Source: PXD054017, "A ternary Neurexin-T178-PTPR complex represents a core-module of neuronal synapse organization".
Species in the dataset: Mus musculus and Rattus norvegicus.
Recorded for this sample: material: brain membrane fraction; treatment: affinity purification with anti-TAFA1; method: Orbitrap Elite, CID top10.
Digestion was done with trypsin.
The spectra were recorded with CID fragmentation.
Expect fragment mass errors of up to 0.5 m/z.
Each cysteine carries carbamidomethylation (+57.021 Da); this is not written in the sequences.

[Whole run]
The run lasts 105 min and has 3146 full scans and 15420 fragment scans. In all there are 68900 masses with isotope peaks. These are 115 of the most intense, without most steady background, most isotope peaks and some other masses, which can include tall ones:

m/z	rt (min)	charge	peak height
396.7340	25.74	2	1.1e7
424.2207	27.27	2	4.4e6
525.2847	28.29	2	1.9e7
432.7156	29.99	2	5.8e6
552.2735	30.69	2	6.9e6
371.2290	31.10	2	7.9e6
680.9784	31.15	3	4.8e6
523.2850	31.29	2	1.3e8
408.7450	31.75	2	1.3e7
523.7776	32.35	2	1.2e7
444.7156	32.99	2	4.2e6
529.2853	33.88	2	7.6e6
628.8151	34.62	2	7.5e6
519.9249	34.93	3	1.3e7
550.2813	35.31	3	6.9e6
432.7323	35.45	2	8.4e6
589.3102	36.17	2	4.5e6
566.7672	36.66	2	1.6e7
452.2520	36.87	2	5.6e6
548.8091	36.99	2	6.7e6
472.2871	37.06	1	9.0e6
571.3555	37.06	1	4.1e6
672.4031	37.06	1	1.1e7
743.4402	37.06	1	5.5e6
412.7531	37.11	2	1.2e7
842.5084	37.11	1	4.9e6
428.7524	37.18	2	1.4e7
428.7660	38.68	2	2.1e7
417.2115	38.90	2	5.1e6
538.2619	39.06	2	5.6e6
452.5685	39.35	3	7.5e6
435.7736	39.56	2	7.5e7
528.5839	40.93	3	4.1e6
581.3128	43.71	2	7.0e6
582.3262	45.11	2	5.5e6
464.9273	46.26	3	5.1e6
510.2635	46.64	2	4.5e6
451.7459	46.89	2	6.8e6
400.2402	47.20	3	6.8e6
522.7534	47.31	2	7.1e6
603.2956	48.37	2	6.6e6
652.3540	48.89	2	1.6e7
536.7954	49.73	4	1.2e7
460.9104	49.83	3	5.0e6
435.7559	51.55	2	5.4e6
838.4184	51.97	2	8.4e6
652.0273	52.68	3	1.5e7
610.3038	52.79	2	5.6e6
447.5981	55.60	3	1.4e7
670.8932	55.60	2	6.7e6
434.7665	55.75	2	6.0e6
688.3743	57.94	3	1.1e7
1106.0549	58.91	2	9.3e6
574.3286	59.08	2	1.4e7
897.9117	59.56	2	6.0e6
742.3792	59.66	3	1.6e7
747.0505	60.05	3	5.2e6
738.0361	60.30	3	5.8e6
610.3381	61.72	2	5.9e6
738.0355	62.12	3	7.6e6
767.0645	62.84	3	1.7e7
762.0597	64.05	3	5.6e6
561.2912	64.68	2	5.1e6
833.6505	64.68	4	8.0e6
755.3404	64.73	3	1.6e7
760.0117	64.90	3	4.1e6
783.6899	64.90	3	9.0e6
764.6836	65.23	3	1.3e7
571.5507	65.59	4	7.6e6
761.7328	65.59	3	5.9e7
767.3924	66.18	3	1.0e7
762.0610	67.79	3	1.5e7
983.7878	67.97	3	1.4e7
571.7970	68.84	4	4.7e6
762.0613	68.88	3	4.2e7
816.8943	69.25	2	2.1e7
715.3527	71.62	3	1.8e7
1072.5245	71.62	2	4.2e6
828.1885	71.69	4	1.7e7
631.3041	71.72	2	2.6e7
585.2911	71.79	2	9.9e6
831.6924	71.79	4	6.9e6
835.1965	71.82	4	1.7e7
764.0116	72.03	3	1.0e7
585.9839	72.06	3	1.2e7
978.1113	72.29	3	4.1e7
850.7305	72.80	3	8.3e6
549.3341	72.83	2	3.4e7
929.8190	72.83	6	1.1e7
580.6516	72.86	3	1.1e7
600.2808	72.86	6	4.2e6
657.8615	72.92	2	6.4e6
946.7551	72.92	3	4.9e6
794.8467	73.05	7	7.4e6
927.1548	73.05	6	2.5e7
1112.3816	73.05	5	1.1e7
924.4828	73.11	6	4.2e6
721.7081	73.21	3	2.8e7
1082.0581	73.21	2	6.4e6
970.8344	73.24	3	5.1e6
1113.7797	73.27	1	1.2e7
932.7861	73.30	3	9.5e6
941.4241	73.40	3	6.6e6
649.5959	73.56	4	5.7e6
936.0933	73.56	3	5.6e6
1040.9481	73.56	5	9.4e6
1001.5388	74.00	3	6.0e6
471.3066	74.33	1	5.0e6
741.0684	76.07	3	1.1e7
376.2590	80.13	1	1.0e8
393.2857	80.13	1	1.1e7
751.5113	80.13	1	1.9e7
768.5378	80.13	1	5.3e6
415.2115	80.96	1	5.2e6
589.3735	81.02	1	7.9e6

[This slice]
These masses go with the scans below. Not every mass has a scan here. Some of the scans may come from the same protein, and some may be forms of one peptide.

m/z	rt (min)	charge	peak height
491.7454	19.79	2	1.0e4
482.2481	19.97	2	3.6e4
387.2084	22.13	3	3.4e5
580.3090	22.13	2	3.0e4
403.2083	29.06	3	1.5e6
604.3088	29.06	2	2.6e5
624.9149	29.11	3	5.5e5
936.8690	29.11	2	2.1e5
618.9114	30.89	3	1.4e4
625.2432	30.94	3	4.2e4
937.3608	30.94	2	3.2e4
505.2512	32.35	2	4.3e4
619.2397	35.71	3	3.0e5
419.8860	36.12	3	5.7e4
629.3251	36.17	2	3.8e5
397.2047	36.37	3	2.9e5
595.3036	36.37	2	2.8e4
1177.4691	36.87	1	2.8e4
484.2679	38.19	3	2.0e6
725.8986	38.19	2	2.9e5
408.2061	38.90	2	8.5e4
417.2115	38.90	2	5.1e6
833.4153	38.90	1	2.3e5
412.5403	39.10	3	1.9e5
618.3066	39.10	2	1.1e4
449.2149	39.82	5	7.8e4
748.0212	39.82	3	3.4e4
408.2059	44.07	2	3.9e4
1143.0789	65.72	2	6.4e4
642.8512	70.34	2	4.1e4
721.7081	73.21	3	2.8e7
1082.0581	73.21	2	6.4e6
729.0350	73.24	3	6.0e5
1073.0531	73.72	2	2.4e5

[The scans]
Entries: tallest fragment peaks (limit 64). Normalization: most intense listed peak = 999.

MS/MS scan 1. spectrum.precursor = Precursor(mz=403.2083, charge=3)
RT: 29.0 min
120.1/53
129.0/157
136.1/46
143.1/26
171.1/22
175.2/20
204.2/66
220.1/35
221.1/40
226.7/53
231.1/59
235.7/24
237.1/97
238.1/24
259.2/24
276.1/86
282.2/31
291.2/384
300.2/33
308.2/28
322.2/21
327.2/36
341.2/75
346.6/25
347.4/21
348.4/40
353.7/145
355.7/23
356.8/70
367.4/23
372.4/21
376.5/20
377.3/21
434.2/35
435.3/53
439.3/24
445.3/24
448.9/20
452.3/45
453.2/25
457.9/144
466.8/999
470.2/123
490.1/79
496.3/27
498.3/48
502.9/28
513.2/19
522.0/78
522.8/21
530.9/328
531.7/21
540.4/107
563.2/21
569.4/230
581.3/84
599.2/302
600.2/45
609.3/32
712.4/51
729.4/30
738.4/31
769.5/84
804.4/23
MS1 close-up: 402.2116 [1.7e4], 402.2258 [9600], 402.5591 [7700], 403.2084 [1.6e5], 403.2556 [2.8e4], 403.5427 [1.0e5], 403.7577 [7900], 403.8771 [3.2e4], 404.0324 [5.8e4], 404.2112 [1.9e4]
Leading candidate: FKYGIEEHGK
Confidence in the match: 99%
Ions assigned: 129.0 [y1-H2O], 136.1 [imm(Y)], 204.2 [y2], 276.1 [b2], 291.2 [y5-H2O++], 300.2 [y5++], 341.2 [y3], 356.8 [y6++], 434.2 [b7++], 439.3 [b3], 457.9 [y8-H2O++], 466.8 [y8++], 470.2 [y4], 496.3 [b4], 530.9 [y9++], 581.3 [a5 or y5-H2O], 599.2 [y5], 600.2 [y5 isotope], 609.3 [b5], 712.4 [y6], 738.4 [b6], 769.5 [y7]

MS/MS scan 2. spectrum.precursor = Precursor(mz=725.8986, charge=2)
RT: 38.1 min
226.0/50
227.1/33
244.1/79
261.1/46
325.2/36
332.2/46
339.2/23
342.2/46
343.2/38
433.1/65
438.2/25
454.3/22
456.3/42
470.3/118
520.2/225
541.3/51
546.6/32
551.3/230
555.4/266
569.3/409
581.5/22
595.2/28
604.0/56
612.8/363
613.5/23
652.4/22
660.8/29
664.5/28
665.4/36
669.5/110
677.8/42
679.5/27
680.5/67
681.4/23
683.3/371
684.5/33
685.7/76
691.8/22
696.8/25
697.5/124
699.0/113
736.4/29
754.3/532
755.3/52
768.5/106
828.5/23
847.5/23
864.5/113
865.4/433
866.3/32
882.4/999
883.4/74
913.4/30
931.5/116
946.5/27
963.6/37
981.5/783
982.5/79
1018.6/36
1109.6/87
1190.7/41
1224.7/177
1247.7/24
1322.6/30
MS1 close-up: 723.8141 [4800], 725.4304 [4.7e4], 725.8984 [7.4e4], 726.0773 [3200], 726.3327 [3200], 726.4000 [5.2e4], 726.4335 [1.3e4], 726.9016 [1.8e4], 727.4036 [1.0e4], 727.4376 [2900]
Leading candidate: LLDKVQAYSTAGGK
Confidence in the match: 99%
Ions assigned: 244.1 [y3-NH3], 261.1 [y3], 332.2 [y4], 342.2 [b3], 433.1 [y5], 470.3 [b4], 520.2 [y6], 541.3 [a5], 551.3 [b5-H2O], 555.4 [y11++], 569.3 [b5], 612.8 [y12++], 669.5 [y13++ or a6], 679.5 [b6-H2O], 680.5 [b6-NH3], 681.4 [b6-NH3 isotope], 683.3 [y7], 684.5 [y7 isotope], 697.5 [b6], 736.4 [y8-H2O], 754.3 [y8], 755.3 [y8 isotope], 768.5 [b7], 865.4 [y9-NH3], 866.3 [y9-NH3 isotope], 882.4 [y9], 883.4 [y9 isotope], 931.5 [b8], 981.5 [y10], 982.5 [y10 isotope], 1018.6 [b9], 1109.6 [y11], 1190.7 [b11], 1224.7 [y12], 1247.7 [b12]

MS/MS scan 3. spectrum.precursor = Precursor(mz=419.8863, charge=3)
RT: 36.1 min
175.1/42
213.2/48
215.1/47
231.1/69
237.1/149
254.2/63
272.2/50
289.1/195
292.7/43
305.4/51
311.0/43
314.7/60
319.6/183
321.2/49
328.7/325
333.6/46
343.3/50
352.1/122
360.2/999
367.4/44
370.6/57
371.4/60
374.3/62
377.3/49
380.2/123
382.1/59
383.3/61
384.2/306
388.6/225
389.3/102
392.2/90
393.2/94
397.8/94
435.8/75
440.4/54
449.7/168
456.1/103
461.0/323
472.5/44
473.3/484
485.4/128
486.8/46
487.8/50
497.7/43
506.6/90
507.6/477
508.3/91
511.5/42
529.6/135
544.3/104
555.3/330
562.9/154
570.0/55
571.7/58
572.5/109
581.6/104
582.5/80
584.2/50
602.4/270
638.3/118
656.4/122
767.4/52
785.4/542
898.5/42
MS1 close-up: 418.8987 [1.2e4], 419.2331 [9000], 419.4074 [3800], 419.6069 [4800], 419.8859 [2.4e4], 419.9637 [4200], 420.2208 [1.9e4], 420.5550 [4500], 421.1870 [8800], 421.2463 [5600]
Leading candidate: TPEQVTEIANR
Confidence in the match: 99%
Ions assigned: 175.1 [y1], 237.1 [y4++], 272.2 [y2-NH3], 289.1 [y2], 328.7 [b6++], 352.1 [y6++], 360.2 [y3], 384.2 [b7-H2O++], 449.7 [b8++], 456.1 [b4], 473.3 [y4], 485.4 [b9++], 555.3 [b5], 602.4 [y5], 638.3 [b6-H2O], 656.4 [b6], 767.4 [b7-H2O], 785.4 [b7], 898.5 [b8]

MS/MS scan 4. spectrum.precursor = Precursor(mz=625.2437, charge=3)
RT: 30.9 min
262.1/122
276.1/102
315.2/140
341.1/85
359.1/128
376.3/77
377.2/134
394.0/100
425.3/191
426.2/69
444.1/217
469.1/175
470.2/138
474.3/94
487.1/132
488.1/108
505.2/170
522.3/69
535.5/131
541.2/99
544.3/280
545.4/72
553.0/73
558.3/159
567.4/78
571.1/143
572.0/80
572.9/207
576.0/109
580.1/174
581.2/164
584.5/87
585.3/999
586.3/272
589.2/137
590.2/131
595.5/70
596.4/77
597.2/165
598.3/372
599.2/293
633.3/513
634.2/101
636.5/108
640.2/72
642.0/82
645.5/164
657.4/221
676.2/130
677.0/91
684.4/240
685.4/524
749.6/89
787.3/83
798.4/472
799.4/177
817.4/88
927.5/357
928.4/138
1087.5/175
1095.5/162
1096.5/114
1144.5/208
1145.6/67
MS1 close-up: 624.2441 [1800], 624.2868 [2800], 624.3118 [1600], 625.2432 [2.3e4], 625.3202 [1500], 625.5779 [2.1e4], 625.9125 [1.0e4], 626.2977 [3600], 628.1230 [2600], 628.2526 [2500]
Leading candidate: CN[Deamidated]TQQPGCENVCYDK
Confidence in the match: 95%
Ions assigned: 262.1 [y2], 276.1 [b2], 377.2 [b3], 425.3 [y3], 426.2 [y3 isotope], 474.3 [b8++], 505.2 [b4], 544.3 [y8++], 567.4 [y4-H2O], 572.9 [y9++], 585.3 [y4], 586.3 [y4 isotope], 633.3 [b5], 634.2 [b5 isotope], 636.5 [b11-H2O++], 645.5 [b11++], 684.4 [y5], 685.4 [y11++], 749.6 [y12++], 787.3 [b7], 798.4 [y6], 799.4 [y6 isotope], 927.5 [y7], 928.4 [y7 isotope], 1087.5 [y8], 1144.5 [y9], 1145.6 [y9 isotope]

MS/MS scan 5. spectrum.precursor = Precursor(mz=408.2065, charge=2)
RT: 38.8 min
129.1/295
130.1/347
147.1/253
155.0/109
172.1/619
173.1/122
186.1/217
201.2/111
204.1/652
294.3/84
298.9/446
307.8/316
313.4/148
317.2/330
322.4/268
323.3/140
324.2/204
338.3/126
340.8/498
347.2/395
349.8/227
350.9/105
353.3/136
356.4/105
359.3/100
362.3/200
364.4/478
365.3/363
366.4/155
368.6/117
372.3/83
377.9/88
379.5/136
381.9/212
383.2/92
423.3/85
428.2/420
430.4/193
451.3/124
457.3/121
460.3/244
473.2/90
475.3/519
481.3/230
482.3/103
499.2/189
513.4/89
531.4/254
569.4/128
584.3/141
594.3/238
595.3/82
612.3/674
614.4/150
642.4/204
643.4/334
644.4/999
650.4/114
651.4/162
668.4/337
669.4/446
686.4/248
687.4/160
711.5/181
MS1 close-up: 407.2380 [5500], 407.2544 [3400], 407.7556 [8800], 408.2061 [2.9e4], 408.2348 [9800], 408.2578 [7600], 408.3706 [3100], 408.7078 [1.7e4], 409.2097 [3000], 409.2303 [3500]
Leading candidate: GD[Dehydrated]WSALGK
Confidence in the match: 45%
Runners-up: GDWS[Dehydrated]ALGK 30%
The site of the modification is ambiguous.
Ions assigned (top candidate): 129.1 [y1-H2O], 147.1 [y1], 155.0 [b2], 186.1 [y2-H2O], 204.1 [y2], 317.2 [y3], 428.2 [b4], 457.3 [y5-H2O], 475.3 [y5], 499.2 [b5], 594.3 [b6-H2O], 595.3 [b6-H2O isotope], 612.3 [b6], 669.4 [b7]

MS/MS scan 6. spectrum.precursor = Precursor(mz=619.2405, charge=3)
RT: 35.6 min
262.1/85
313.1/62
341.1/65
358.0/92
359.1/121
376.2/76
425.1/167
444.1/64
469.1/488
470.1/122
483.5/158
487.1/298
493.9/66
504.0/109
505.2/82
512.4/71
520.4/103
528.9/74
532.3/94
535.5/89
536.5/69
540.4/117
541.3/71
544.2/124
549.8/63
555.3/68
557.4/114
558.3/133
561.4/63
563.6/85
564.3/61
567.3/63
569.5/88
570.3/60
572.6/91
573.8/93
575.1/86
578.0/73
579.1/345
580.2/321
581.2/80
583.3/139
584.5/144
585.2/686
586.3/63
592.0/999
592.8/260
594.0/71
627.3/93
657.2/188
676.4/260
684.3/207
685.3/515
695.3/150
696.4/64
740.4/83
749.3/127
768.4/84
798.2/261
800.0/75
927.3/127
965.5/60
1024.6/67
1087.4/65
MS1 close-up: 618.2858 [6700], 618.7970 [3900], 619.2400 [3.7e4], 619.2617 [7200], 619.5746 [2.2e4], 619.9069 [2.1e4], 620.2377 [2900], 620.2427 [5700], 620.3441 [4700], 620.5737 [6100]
Compared with scan 4, this peptide measures about 18.01 Da lighter. Shared peaks include that scan's y4, y5, y7, y8, y8++, y9++, y11++ and y12++. Moved by the same mass: scan 4's b3 to 359.1, b4 to 487.1.
Leading candidate: CN[Ammonia-loss]TQQPGCENVCYDK
Confidence in the match: 70%
Runners-up: CNTQ[Ammonia-loss]QPGCENVCYDK 20%
The site of the modification is ambiguous.
Ions assigned (top candidate): 262.1 [y2], 341.1 [b3-H2O], 359.1 [b3], 376.2 [b7-H2O++], 425.1 [y3], 469.1 [b4-H2O], 487.1 [b4], 544.2 [y8++], 572.6 [y9++], 585.2 [y4], 586.3 [y4 isotope], 627.3 [b11-H2O++], 676.4 [y11-H2O++], 684.3 [y5], 685.3 [y11++], 740.4 [y12-H2O++], 749.3 [y12++], 798.2 [y6 or b13++], 800.0 [y13++], 927.3 [y7], 1087.4 [y8]

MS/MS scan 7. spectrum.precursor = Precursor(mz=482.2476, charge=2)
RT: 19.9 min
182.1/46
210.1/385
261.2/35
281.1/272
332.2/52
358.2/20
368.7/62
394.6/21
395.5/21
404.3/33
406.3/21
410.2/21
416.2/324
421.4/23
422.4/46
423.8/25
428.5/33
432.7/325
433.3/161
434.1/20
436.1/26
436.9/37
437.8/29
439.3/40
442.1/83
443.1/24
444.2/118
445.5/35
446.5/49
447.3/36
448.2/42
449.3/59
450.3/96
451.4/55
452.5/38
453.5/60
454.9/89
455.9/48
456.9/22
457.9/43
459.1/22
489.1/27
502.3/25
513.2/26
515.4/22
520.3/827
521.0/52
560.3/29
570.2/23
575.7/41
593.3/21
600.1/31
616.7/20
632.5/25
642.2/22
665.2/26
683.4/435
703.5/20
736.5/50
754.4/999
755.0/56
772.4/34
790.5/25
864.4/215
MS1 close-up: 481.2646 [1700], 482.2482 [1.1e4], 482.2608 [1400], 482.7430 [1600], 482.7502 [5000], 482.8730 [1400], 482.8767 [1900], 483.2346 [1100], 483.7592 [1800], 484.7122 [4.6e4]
Leading candidate: unassigned

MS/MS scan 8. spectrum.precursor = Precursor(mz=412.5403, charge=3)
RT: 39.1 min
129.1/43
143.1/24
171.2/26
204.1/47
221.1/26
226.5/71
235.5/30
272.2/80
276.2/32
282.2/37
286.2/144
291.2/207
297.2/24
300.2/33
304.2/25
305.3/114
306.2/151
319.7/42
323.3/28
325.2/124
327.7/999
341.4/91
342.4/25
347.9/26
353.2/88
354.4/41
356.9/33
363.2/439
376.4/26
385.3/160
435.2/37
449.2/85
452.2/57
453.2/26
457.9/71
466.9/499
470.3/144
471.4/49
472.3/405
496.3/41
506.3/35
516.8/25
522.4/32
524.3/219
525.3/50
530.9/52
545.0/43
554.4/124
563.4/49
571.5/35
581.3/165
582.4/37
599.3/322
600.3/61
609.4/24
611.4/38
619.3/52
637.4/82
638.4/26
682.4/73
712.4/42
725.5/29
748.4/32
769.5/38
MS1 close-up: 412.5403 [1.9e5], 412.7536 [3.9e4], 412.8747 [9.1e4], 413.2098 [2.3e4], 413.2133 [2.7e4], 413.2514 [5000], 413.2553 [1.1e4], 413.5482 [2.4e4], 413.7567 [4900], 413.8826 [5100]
Compared with scan 1, this peptide measures about 28.00 Da heavier. Shared peaks include scan 1's y3, y4, y5, y5++, y6, y7, y8++ and y9++. Shifted by that mass: scan 1's b2 to 304.2, b4 to 524.3, b5 to 637.4.
Leading candidate: [Formyl]-FKYGIEEHGK
Confidence in the match: 90%
Ions assigned: 204.1 [y2], 276.2 [a2], 286.2 [b2-H2O], 291.2 [y5-H2O++], 300.2 [y5++], 304.2 [b2], 323.3 [y3-H2O], 341.4 [y3], 385.3 [y7++], 449.2 [b3-H2O], 452.2 [y4-H2O], 466.9 [y8++], 470.3 [y4], 471.4 [y4 isotope], 506.3 [b4-H2O], 516.8 [b8++], 524.3 [b4], 525.3 [b4 isotope], 530.9 [y9++], 581.3 [y5-H2O], 582.4 [y5-H2O isotope], 599.3 [y5], 600.3 [y5 isotope], 619.3 [b5-H2O], 637.4 [b5], 638.4 [b5 isotope], 712.4 [y6], 748.4 [b6-H2O], 769.5 [y7]

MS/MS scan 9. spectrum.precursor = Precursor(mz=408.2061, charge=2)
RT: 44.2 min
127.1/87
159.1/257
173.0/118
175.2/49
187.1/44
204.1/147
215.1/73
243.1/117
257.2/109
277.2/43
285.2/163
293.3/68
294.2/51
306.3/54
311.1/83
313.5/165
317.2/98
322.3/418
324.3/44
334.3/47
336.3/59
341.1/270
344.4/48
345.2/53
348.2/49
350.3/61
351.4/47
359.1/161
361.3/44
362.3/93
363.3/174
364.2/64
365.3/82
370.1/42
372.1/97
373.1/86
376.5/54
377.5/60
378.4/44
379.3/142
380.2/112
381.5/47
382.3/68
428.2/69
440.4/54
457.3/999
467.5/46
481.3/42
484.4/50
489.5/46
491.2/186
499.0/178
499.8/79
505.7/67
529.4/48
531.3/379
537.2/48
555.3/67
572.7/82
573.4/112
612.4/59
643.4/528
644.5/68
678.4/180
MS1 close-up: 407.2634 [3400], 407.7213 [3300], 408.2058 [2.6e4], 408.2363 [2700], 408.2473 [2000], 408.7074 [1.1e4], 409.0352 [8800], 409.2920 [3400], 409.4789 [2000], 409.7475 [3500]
Leading candidate: GDWS[Dehydrated]ALGK
Confidence in the match: 85%
Ions assigned: 159.1 [imm(W)], 173.0 [b2], 187.1 [y2-NH3], 204.1 [y2], 317.2 [y3], 322.3 [y6++], 341.1 [b3-H2O], 359.1 [b3], 428.2 [b4], 457.3 [y5], 481.3 [b5-H2O], 499.0 [b5], 612.4 [b6], 643.4 [y6], 644.5 [y6 isotope]

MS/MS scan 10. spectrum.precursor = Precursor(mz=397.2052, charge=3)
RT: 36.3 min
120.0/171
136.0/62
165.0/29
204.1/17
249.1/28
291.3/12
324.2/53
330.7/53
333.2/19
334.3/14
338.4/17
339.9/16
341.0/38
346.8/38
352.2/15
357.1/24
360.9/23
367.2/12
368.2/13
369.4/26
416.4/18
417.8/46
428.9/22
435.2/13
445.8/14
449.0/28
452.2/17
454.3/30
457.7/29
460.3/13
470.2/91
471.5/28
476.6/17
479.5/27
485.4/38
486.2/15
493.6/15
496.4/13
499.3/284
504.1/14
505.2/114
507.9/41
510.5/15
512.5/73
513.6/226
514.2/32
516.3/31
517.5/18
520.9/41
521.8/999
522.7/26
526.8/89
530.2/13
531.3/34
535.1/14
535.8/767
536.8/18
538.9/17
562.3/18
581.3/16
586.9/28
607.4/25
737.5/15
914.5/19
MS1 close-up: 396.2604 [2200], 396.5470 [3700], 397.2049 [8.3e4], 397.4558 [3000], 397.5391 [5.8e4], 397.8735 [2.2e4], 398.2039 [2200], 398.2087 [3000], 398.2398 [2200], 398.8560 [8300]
Compared with scan 1, the neutral mass is about 18.01 Da lighter. Shared peaks include that scan's y3 and y4. Moved by the same mass, divided by the ion's charge: that scan's y8++ to 457.7, y9++ to 521.8.
Leading candidate: FKYGIE[Dehydrated]EHGK
Confidence in the match: 70%
Runners-up: FKYGIEE[Dehydrated]HGK 20%
The site of the modification is ambiguous.
Ions assigned (top candidate): 120.0 [imm(F)], 136.0 [imm(Y)], 324.2 [y3-NH3], 341.0 [y3], 360.9 [b6++], 457.7 [y8++], 470.2 [y4], 513.6 [b9-H2O++ or y9-NH3++], 521.8 [y9++]

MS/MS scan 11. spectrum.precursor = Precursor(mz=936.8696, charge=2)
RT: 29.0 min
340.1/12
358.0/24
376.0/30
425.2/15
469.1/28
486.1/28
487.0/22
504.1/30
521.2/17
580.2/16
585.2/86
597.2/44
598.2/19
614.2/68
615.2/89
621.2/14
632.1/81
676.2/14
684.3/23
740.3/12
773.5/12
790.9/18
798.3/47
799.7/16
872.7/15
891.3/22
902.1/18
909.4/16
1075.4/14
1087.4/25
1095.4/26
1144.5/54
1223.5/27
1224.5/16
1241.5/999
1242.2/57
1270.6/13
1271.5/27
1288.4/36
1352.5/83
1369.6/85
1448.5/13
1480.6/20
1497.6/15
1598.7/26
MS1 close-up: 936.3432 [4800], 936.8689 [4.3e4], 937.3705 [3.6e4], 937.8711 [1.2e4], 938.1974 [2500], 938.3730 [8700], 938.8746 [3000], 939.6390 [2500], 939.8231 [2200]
Against scan 4, this peptide measures about 0.98 Da lighter. Shared peaks include scan 4's y3, y4, y5, y6, y8 and y9.
Leading candidate: CNTQQPGCENVCYDK
Confidence in the match: 99%
Ions assigned: 358.0 [b3-H2O], 376.0 [b3], 425.2 [y3], 486.1 [b4-H2O], 504.1 [b4], 585.2 [y4], 614.2 [b5-H2O], 615.2 [b5-NH3], 632.1 [b5], 684.3 [y5], 798.3 [y6], 909.4 [y7-H2O], 1075.4 [b9], 1087.4 [y8], 1144.5 [y9], 1223.5 [y10-H2O], 1241.5 [y10], 1271.5 [b11-NH3], 1288.4 [b11], 1352.5 [y11-NH3], 1369.6 [y11], 1448.5 [b12], 1480.6 [y12-NH3], 1598.7 [y13]

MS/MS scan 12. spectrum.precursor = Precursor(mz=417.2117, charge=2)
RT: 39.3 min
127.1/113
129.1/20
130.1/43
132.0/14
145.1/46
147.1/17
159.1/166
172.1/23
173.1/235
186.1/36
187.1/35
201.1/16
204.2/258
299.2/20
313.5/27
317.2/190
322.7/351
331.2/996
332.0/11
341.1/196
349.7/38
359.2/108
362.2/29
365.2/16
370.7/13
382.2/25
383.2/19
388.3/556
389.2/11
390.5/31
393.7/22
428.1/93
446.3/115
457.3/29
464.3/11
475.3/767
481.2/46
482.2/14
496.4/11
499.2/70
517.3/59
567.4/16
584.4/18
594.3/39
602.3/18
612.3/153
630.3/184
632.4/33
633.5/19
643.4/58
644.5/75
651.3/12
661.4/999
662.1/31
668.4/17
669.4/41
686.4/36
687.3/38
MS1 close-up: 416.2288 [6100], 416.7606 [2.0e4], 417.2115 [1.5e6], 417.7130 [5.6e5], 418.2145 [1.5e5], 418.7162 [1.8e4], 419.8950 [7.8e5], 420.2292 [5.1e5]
Against scan 9, the neutral mass is about 18.01 Da heavier. Recurring here: that scan's b2, b3, y2 and y3. Moved by the same mass: that scan's b4 to 446.3, b5 to 517.3, b6 to 630.3, y5 to 475.3, y6 to 661.4.
Leading candidate: GDWSALGK
Confidence in the match: 99%
Ions assigned: 130.1 [y1-NH3], 145.1 [a2], 159.1 [imm(W)], 173.1 [b2], 186.1 [y2-H2O], 204.2 [y2], 299.2 [y3-H2O], 317.2 [y3], 331.2 [a3], 341.1 [b3-H2O], 359.2 [b3], 388.3 [y4], 389.2 [y4 isotope], 428.1 [b4-H2O], 446.3 [b4], 457.3 [y5-H2O], 475.3 [y5], 499.2 [b5-H2O], 517.3 [b5], 612.3 [b6-H2O], 630.3 [b6], 643.4 [y6-H2O], 644.5 [y6-NH3], 661.4 [y6], 669.4 [b7-H2O], 687.3 [b7]

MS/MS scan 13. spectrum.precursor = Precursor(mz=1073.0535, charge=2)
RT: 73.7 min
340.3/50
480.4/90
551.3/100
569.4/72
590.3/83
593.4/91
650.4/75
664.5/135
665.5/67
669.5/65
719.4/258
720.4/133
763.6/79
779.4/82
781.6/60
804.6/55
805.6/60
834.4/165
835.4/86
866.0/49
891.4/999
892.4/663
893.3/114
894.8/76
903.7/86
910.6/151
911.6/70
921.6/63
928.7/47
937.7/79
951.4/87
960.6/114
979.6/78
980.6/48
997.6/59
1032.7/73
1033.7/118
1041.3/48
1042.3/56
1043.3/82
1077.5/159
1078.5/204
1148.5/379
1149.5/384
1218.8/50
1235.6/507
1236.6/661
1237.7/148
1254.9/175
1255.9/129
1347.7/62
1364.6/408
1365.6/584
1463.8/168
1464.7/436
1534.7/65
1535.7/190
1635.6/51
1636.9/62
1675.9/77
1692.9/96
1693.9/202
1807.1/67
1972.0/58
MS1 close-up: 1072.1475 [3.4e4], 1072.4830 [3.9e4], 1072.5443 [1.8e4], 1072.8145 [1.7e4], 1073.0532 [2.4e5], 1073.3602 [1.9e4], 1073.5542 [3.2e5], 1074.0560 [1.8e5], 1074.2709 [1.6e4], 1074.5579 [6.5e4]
Leading candidate: ILLLGTAVESAWGDEQS[Dehydrated]AFR
Confidence in the match: 40%
Runners-up: ILLLGTAVESAWGDE[Dehydrated]QSAFR 35%; ILLLGTAVESAWGD[Dehydrated]EQSAFR 10%
The site of the modification is ambiguous.
Ions assigned (top candidate): 340.3 [b3], 590.3 [y5], 593.4 [b6-H2O], 664.5 [b7-H2O], 665.5 [b7-H2O isotope], 719.4 [y6], 720.4 [y6 isotope], 763.6 [b8-H2O], 781.6 [b8], 834.4 [y7], 835.4 [y7 isotope], 891.4 [y8], 892.4 [y8 isotope], 903.7 [y17++], 910.6 [b9], 911.6 [b9 isotope], 979.6 [b10-H2O], 997.6 [b10], 1077.5 [y9], 1148.5 [y10], 1235.6 [y11], 1254.9 [b12], 1255.9 [b12 isotope], 1347.7 [y12-NH3], 1364.6 [y12], 1463.8 [y13], 1534.7 [y14], 1675.9 [y16-NH3], 1692.9 [y16], 1807.1 [b18-NH3]

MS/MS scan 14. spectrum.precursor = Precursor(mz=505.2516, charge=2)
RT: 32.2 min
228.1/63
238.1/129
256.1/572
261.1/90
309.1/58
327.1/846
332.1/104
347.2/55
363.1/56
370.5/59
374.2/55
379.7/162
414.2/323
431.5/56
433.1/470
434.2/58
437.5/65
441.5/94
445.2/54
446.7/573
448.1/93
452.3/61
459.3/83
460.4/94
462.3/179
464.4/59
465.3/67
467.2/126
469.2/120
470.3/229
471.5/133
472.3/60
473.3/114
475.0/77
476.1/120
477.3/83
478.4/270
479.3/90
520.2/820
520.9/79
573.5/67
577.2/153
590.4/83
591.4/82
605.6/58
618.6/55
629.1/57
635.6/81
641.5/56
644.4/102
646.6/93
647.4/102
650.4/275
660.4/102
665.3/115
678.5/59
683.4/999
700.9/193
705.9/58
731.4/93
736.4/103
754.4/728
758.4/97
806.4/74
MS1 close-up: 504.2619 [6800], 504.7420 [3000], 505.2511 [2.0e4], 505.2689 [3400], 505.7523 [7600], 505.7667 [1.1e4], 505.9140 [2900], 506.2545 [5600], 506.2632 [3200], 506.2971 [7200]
Against scan 2, this peptide measures about 441.29 Da lighter. The peaks in common include that scan's y3, y4, y5, y6, y7 and y8. Shifted by that mass: scan 2's b6 to 256.1 (b2 here), b7 to 327.1 (b3 here), b9 to 577.2 (b5 here), b12 to 806.4 (b8 here).
Leading candidate: [Formyl]-VQAYSTAGGK
Confidence in the match: 80%
Ions assigned: 228.1 [a2], 238.1 [b2-H2O], 256.1 [b2], 261.1 [y3], 309.1 [b3-H2O], 327.1 [b3], 332.1 [y4], 433.1 [y5], 434.2 [y5 isotope], 462.3 [a4], 520.2 [y6], 577.2 [b5], 665.3 [y7-H2O], 683.4 [y7], 731.4 [b7-H2O], 754.4 [y8], 806.4 [b8]

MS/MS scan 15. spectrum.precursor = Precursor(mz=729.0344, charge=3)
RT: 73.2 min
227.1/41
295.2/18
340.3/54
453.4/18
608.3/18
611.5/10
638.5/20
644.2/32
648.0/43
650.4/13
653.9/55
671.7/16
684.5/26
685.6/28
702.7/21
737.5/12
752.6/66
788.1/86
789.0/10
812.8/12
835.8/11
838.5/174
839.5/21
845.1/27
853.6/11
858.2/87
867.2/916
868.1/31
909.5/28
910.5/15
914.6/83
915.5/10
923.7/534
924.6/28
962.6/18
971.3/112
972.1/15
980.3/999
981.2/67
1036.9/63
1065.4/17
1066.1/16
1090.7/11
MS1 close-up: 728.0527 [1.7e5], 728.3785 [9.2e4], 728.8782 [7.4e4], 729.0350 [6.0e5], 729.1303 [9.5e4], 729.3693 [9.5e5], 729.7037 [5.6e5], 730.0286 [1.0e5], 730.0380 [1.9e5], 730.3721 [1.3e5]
Leading candidate: unidentified

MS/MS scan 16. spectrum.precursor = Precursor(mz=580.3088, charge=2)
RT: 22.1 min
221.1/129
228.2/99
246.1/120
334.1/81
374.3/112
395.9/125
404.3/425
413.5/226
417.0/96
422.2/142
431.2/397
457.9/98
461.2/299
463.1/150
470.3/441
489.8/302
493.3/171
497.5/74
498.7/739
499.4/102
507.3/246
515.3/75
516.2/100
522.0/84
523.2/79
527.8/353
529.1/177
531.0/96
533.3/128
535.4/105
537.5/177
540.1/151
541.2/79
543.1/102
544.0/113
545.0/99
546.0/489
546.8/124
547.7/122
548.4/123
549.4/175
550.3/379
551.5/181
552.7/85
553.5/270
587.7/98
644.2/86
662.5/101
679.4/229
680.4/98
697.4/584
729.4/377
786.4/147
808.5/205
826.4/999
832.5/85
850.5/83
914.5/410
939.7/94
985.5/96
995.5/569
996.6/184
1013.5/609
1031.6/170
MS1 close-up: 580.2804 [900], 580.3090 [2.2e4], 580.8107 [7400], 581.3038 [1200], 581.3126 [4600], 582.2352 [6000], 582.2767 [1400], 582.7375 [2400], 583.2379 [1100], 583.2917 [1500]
Leading candidate: YGIEEHGKVK
Confidence in the match: 99%
Ions assigned: 221.1 [b2], 228.2 [y2-H2O], 246.1 [y2], 334.1 [b3], 374.3 [y3], 431.2 [y4], 470.3 [y8++], 679.4 [y6-H2O], 697.4 [y6], 729.4 [b6], 786.4 [b7], 808.5 [y7-H2O], 826.4 [y7], 914.5 [b8], 939.7 [y8], 985.5 [a9], 995.5 [b9-H2O], 996.6 [y9], 1013.5 [b9]

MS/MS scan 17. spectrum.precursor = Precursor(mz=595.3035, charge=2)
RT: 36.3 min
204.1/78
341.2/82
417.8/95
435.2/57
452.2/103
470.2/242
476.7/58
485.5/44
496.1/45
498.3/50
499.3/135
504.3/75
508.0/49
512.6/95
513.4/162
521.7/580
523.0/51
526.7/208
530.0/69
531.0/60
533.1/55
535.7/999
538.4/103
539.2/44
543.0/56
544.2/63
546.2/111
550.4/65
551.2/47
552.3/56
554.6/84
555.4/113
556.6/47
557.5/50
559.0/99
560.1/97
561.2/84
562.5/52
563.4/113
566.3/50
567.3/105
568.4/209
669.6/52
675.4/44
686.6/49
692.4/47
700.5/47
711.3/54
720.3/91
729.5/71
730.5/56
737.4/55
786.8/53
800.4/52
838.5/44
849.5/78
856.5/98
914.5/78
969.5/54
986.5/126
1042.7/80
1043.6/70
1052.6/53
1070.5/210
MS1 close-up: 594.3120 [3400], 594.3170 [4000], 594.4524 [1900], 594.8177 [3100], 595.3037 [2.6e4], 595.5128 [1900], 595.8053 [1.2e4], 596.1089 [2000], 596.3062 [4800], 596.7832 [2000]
Compared with scan 1, the neutral mass is about 18.01 Da lighter. Shared peaks include that scan's y2, y3 and y4. Moved by the same mass, divided by the ion's charge: scan 1's b6 to 720.3, y9++ to 521.7.
Leading candidate: FKYGIE[Dehydrated]EHGK
Confidence in the match: 80%
Runners-up: FKYGIEE[Dehydrated]HGK 10%
The site of the modification is ambiguous.
Ions assigned (top candidate): 204.1 [y2], 341.2 [y3], 452.2 [y4-H2O], 470.2 [y4], 521.7 [y9++], 692.4 [a6], 720.3 [b6], 849.5 [b7], 914.5 [y8], 969.5 [b8-NH3], 986.5 [b8], 1042.7 [y9]

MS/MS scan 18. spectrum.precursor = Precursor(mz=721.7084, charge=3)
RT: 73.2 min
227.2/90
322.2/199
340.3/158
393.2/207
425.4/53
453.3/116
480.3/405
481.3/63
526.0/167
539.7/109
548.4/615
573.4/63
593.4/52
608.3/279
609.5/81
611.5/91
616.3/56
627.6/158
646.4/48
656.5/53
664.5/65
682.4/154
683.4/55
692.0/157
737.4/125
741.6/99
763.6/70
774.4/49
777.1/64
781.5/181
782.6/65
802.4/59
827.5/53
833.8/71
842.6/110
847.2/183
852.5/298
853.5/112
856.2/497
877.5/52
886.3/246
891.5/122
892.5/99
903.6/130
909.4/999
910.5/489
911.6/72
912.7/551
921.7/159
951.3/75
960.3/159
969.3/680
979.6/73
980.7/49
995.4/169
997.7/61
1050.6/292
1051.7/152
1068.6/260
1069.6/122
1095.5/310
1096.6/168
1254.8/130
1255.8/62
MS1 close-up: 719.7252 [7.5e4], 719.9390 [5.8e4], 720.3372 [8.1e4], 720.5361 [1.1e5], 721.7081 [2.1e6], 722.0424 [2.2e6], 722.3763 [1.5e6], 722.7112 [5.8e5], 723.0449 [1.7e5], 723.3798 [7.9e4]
Leading candidate: ILLLGTAVESAWGDEQSAFR
Confidence in the match: 99%
Ions assigned: 227.2 [b2], 322.2 [y2], 340.3 [b3], 393.2 [y3], 425.4 [a4], 453.3 [b4], 480.3 [y4], 481.3 [y4 isotope], 526.0 [b11-H2O++], 548.4 [y9++], 593.4 [b6-H2O], 608.3 [y5], 609.5 [y5 isotope], 611.5 [b6], 656.5 [b13++], 664.5 [b7-H2O], 682.4 [b7], 683.4 [b7 isotope], 692.0 [y12++], 737.4 [y6], 741.6 [y13++], 763.6 [b8-H2O], 777.1 [y14++], 781.5 [b8], 782.6 [b8 isotope], 827.5 [y15++], 842.6 [b16++], 852.5 [y7], 853.5 [y7 isotope], 856.2 [y16++], 886.3 [b17++], 891.5 [y8-H2O], 903.6 [y17-H2O++], 909.4 [y8], 912.7 [y17++], 921.7 [b18++], 969.3 [y18++], 979.6 [b10-H2O], 980.7 [b10-H2O isotope], 995.4 [b19++], 997.7 [b10], 1050.6 [b11-H2O], 1051.7 [b11-H2O isotope], 1068.6 [b11], 1069.6 [b11 isotope], 1095.5 [y9], 1096.6 [y9 isotope], 1254.8 [b12], 1255.8 [b12 isotope]

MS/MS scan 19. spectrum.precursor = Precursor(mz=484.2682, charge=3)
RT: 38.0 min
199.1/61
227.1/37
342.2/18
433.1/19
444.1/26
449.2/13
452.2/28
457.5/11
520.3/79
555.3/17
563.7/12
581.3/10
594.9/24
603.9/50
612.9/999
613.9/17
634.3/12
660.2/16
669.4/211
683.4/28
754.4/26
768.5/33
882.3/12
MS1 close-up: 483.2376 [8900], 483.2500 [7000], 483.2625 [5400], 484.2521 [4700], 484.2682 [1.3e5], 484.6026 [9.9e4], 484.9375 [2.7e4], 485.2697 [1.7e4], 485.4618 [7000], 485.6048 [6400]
The same neutral mass as scan 2, in a different charge state and at about the same time. Recurring here: that scan's b3, b7, y6, y7, y8 and y12++.
Leading candidate: LLDKVQAYSTAGGK
Confidence in the match: 99%
Ions assigned: 199.1 [a2], 227.1 [b2], 342.2 [b3], 452.2 [b4-H2O], 520.3 [y6], 603.9 [y12-H2O++], 612.9 [y12++], 669.4 [y13++ or a6], 683.4 [y7], 754.4 [y8], 768.5 [b7]

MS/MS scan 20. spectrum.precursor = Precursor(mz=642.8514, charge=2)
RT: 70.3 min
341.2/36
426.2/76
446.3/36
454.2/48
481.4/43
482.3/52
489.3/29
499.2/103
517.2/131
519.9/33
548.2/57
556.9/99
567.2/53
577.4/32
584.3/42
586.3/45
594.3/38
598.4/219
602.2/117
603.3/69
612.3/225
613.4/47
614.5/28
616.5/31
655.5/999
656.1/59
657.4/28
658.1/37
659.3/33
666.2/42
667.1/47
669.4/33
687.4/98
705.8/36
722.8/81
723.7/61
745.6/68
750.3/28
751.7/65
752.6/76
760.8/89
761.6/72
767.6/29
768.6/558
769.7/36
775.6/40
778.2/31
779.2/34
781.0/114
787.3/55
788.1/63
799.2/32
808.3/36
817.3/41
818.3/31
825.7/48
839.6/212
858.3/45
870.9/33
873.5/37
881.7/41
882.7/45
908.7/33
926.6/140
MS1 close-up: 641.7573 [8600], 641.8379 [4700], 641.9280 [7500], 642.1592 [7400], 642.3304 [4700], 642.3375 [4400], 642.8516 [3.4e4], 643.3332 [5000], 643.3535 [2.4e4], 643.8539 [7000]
Relative to scan 12, the neutral mass is about 451.28 Da heavier. Shared peaks include that scan's b4, b5 and b7. Moved by the same mass: scan 12's y2 to 655.5 (y6 here), y3 to 768.6 (y7 here), y4 to 839.6 (y8 here), y5 to 926.6 (y9 here).
Leading candidate: GDWSALGKLLD[Dehydrated]K
Confidence in the match: 55%
Ions assigned: 341.2 [b3-H2O], 446.3 [b4], 489.3 [a5], 499.2 [b5-H2O], 517.2 [b5], 556.9 [y10++], 598.4 [y5], 612.3 [b6-H2O], 613.4 [b6-H2O isotope], 655.5 [y6], 669.4 [b7-H2O], 687.4 [b7], 768.6 [y7], 769.7 [y7 isotope], 839.6 [y8], 908.7 [y9-H2O], 926.6 [y9]

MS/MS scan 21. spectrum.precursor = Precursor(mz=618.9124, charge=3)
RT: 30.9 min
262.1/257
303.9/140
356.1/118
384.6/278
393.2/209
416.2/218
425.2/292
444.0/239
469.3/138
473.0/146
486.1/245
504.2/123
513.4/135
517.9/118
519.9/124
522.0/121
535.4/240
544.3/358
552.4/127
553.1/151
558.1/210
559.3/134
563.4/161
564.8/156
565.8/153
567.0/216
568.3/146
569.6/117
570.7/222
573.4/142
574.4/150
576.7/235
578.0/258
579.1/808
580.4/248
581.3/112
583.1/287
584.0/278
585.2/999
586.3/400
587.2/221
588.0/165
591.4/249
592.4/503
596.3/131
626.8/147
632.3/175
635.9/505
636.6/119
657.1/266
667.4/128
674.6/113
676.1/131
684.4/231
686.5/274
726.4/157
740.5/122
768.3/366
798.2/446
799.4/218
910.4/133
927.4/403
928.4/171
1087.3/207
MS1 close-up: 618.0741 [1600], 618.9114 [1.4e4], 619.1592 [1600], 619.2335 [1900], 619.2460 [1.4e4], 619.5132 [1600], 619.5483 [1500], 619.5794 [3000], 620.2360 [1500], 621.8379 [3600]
Leading candidate: unassigned

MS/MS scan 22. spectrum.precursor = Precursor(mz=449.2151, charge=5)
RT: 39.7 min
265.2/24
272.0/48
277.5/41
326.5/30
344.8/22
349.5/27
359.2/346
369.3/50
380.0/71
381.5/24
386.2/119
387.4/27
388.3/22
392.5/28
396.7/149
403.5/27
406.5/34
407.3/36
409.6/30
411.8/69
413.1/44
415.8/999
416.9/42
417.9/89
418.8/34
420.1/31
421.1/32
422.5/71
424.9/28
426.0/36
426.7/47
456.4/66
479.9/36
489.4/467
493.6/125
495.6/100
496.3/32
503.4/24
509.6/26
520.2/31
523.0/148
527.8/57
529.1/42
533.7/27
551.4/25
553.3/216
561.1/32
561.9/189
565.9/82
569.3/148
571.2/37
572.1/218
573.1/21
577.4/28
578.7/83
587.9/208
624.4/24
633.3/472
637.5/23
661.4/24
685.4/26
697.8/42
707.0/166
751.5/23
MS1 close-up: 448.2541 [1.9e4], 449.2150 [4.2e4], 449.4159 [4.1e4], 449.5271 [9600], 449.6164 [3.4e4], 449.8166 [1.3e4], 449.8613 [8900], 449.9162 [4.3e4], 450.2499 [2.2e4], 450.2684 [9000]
Leading candidate: RDPCPHQVDCFLSRPTEK
Confidence in the match: 99%
Ions assigned: 272.0 [b2], 359.2 [y6++ or y3-H2O], 369.3 [b3], 415.8 [y7++], 489.4 [y8++], 495.6 [b8++], 553.3 [b9++], 569.3 [y9++], 572.1 [y14+++], 633.3 [b10++], 707.0 [b11++]

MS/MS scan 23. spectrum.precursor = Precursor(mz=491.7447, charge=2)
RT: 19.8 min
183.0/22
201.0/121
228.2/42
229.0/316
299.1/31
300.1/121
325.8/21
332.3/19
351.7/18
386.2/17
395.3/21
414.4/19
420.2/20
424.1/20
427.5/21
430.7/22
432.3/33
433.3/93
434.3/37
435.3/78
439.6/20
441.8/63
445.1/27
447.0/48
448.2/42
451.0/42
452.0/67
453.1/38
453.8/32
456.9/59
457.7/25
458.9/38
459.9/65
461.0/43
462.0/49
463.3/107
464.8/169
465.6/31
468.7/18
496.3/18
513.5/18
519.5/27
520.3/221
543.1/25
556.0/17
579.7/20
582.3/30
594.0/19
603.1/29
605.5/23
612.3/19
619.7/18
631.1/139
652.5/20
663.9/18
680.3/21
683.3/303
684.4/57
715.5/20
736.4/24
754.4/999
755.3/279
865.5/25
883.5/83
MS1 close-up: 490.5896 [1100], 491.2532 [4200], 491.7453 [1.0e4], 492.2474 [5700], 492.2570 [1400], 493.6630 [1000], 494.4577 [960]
Compared with scan 2, this peptide measures about 468.31 Da lighter. Recurring here: scan 2's y5, y6, y7 and y8. Shifted by that mass: that scan's b6 to 229.0 (b2 here), b7 to 300.1 (b3 here), b8 to 463.3 (b4 here).
Leading candidate: VQ[Deamidated]AYSTAGGK
Confidence in the match: 95%
Ions assigned: 201.0 [a2], 229.0 [b2], 300.1 [b3], 433.3 [y5], 434.3 [y5 isotope], 435.3 [a4], 445.1 [b4-H2O], 463.3 [b4], 520.3 [y6], 683.3 [y7], 684.4 [y7 isotope], 736.4 [y8-H2O], 754.4 [y8], 755.3 [y8 isotope], 883.5 [y9]

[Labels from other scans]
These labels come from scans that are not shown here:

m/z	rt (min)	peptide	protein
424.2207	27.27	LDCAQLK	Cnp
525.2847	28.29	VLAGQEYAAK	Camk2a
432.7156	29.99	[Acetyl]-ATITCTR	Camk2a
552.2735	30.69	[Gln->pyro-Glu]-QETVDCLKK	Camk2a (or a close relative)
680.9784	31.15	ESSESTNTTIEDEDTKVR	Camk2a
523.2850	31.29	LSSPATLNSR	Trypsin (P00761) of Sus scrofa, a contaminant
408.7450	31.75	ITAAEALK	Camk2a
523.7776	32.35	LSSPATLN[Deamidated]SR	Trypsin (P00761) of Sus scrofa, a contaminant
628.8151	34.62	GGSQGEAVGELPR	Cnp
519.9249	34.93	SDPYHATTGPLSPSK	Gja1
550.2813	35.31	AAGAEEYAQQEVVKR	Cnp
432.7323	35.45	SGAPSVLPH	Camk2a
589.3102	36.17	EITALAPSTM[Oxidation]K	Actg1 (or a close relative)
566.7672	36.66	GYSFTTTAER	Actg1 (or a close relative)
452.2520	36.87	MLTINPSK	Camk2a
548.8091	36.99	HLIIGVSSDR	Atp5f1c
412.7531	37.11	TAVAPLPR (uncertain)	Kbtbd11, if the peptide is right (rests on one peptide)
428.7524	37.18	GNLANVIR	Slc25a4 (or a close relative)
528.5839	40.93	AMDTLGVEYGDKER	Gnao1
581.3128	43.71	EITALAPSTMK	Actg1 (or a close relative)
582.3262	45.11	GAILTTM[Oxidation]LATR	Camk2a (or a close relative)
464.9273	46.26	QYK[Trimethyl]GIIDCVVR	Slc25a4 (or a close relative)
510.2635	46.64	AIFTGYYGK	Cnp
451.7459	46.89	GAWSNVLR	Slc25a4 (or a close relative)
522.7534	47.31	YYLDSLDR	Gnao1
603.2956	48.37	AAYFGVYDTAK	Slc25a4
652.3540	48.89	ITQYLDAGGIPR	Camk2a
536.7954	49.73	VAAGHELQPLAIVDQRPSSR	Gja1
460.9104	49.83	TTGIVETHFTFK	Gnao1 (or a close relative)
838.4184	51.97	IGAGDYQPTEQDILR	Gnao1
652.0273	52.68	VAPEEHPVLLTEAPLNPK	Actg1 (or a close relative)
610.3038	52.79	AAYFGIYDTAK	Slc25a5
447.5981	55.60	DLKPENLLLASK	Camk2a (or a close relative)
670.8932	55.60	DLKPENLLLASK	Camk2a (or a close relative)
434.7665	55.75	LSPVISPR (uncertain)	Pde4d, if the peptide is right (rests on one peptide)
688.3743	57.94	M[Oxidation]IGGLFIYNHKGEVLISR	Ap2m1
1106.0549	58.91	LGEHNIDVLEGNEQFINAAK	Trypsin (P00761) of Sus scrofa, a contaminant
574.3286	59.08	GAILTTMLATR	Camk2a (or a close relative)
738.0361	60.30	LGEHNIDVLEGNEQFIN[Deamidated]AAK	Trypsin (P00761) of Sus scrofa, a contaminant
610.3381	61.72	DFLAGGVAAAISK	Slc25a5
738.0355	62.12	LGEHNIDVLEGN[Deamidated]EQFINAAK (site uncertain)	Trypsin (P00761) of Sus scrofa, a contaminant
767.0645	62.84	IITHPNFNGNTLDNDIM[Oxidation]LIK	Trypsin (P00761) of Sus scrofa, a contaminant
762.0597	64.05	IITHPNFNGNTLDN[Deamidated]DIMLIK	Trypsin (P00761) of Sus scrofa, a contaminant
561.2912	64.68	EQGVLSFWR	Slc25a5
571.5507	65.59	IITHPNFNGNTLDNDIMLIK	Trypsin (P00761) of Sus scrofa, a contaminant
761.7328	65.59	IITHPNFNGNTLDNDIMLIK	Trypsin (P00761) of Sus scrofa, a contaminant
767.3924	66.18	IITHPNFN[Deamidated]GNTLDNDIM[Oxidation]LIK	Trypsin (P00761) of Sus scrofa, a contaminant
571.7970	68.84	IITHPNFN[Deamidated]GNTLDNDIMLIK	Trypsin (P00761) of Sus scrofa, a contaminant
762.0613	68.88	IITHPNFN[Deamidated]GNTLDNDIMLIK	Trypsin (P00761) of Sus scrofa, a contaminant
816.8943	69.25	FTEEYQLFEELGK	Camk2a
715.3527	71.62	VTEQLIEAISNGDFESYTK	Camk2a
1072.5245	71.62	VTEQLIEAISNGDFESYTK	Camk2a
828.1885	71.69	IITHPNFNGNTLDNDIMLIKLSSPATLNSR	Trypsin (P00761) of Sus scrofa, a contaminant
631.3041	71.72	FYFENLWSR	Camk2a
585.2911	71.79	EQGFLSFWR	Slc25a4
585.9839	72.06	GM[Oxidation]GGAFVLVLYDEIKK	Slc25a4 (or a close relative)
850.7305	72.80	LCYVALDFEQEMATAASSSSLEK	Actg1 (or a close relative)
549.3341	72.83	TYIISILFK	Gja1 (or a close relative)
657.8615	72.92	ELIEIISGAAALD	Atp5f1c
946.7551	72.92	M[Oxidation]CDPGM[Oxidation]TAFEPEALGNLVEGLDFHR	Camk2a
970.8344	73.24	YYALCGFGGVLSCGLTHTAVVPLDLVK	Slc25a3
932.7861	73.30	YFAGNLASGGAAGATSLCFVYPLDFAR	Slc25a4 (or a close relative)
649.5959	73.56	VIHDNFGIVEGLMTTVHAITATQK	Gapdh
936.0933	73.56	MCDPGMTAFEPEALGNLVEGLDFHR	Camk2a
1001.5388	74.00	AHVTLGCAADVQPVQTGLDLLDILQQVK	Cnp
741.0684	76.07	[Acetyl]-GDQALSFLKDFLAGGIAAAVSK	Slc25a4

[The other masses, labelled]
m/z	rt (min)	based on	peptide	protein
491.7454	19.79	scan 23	VQ[Deamidated]AYSTAGGK	Gja1
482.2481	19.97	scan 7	not assigned	-
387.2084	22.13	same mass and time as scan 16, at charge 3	YGIEEHGKVK	Gja1
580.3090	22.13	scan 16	YGIEEHGKVK	Gja1
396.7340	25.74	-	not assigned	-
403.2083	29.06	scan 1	FKYGIEEHGK	Gja1
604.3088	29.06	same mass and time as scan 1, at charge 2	FKYGIEEHGK	Gja1
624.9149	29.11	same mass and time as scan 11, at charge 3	CNTQQPGCENVCYDK	Gja1
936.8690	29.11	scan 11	CNTQQPGCENVCYDK	Gja1
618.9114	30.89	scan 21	not assigned	-
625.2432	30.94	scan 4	CN[Deamidated]TQQPGCENVCYDK	Gja1
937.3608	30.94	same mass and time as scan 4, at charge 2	CN[Deamidated]TQQPGCENVCYDK	Gja1
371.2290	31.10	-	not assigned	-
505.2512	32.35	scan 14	[Formyl]-VQAYSTAGGK (uncertain)	Gja1, if the peptide is right
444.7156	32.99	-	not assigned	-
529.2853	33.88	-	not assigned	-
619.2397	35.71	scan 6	CN[Ammonia-loss]TQQPGCENVCYDK (site uncertain)	Gja1
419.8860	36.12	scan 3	TPEQVTEIANR	Timm50
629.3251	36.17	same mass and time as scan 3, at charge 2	TPEQVTEIANR	Timm50
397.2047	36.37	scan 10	FKYGIE[Dehydrated]EHGK (site uncertain)	Gja1
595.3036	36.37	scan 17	FKYGIE[Dehydrated]EHGK (site uncertain)	Gja1
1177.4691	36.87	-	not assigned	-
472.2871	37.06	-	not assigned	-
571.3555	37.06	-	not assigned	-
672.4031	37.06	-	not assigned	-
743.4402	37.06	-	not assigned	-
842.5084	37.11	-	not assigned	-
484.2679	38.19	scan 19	LLDKVQAYSTAGGK	Gja1
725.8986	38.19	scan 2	LLDKVQAYSTAGGK	Gja1
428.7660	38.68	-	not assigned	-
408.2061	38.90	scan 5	GD[Dehydrated]WSALGK (only a guess)	Gja1, if the peptide is right
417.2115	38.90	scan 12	GDWSALGK	Gja1
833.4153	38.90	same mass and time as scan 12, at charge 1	GDWSALGK	Gja1
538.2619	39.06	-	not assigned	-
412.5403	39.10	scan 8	[Formyl]-FKYGIEEHGK	Gja1
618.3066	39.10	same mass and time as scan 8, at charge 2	[Formyl]-FKYGIEEHGK	Gja1
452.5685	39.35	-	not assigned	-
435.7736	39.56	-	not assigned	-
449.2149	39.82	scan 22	RDPCPHQVDCFLSRPTEK	Gja1
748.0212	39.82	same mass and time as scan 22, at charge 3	RDPCPHQVDCFLSRPTEK	Gja1
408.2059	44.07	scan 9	GDWS[Dehydrated]ALGK	Gja1
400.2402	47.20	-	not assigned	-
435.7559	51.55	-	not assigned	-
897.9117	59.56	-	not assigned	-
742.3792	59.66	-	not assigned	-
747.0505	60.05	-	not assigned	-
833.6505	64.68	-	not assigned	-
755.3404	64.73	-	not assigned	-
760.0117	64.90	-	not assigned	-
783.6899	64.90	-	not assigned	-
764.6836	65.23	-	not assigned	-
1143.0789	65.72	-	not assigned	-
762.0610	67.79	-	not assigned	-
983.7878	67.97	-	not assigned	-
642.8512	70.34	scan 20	GDWSALGKLLD[Dehydrated]K (uncertain)	Gja1, if the peptide is right
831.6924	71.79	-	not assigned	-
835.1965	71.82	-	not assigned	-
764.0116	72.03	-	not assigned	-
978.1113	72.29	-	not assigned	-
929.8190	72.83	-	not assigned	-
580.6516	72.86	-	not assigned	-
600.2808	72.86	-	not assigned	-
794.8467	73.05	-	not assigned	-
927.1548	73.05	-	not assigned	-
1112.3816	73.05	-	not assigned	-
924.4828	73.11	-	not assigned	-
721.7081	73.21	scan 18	ILLLGTAVESAWGDEQSAFR	Gja1
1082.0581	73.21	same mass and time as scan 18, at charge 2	ILLLGTAVESAWGDEQSAFR	Gja1
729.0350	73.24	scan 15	not assigned	-
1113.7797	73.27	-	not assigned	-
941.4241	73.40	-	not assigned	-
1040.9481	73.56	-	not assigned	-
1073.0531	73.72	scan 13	ILLLGTAVESAWGDEQS[Dehydrated]AFR (site uncertain)	Gja1
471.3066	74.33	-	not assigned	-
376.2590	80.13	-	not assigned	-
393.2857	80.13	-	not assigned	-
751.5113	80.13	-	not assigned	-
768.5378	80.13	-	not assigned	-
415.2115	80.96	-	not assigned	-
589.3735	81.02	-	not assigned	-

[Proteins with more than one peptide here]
- Scans 1, 2, 4, 6, 8, 9, 10, 11, 12, 13, 16, 17, 18, 19, 22 and 23: 8 peptides of Gap junction alpha-1 protein (Gja1, P23242). These scans cover residues 2-23, 34-68, 135-146 and 189-206 of its 382 residues. Scans 5, 14 and 20 may belong here too.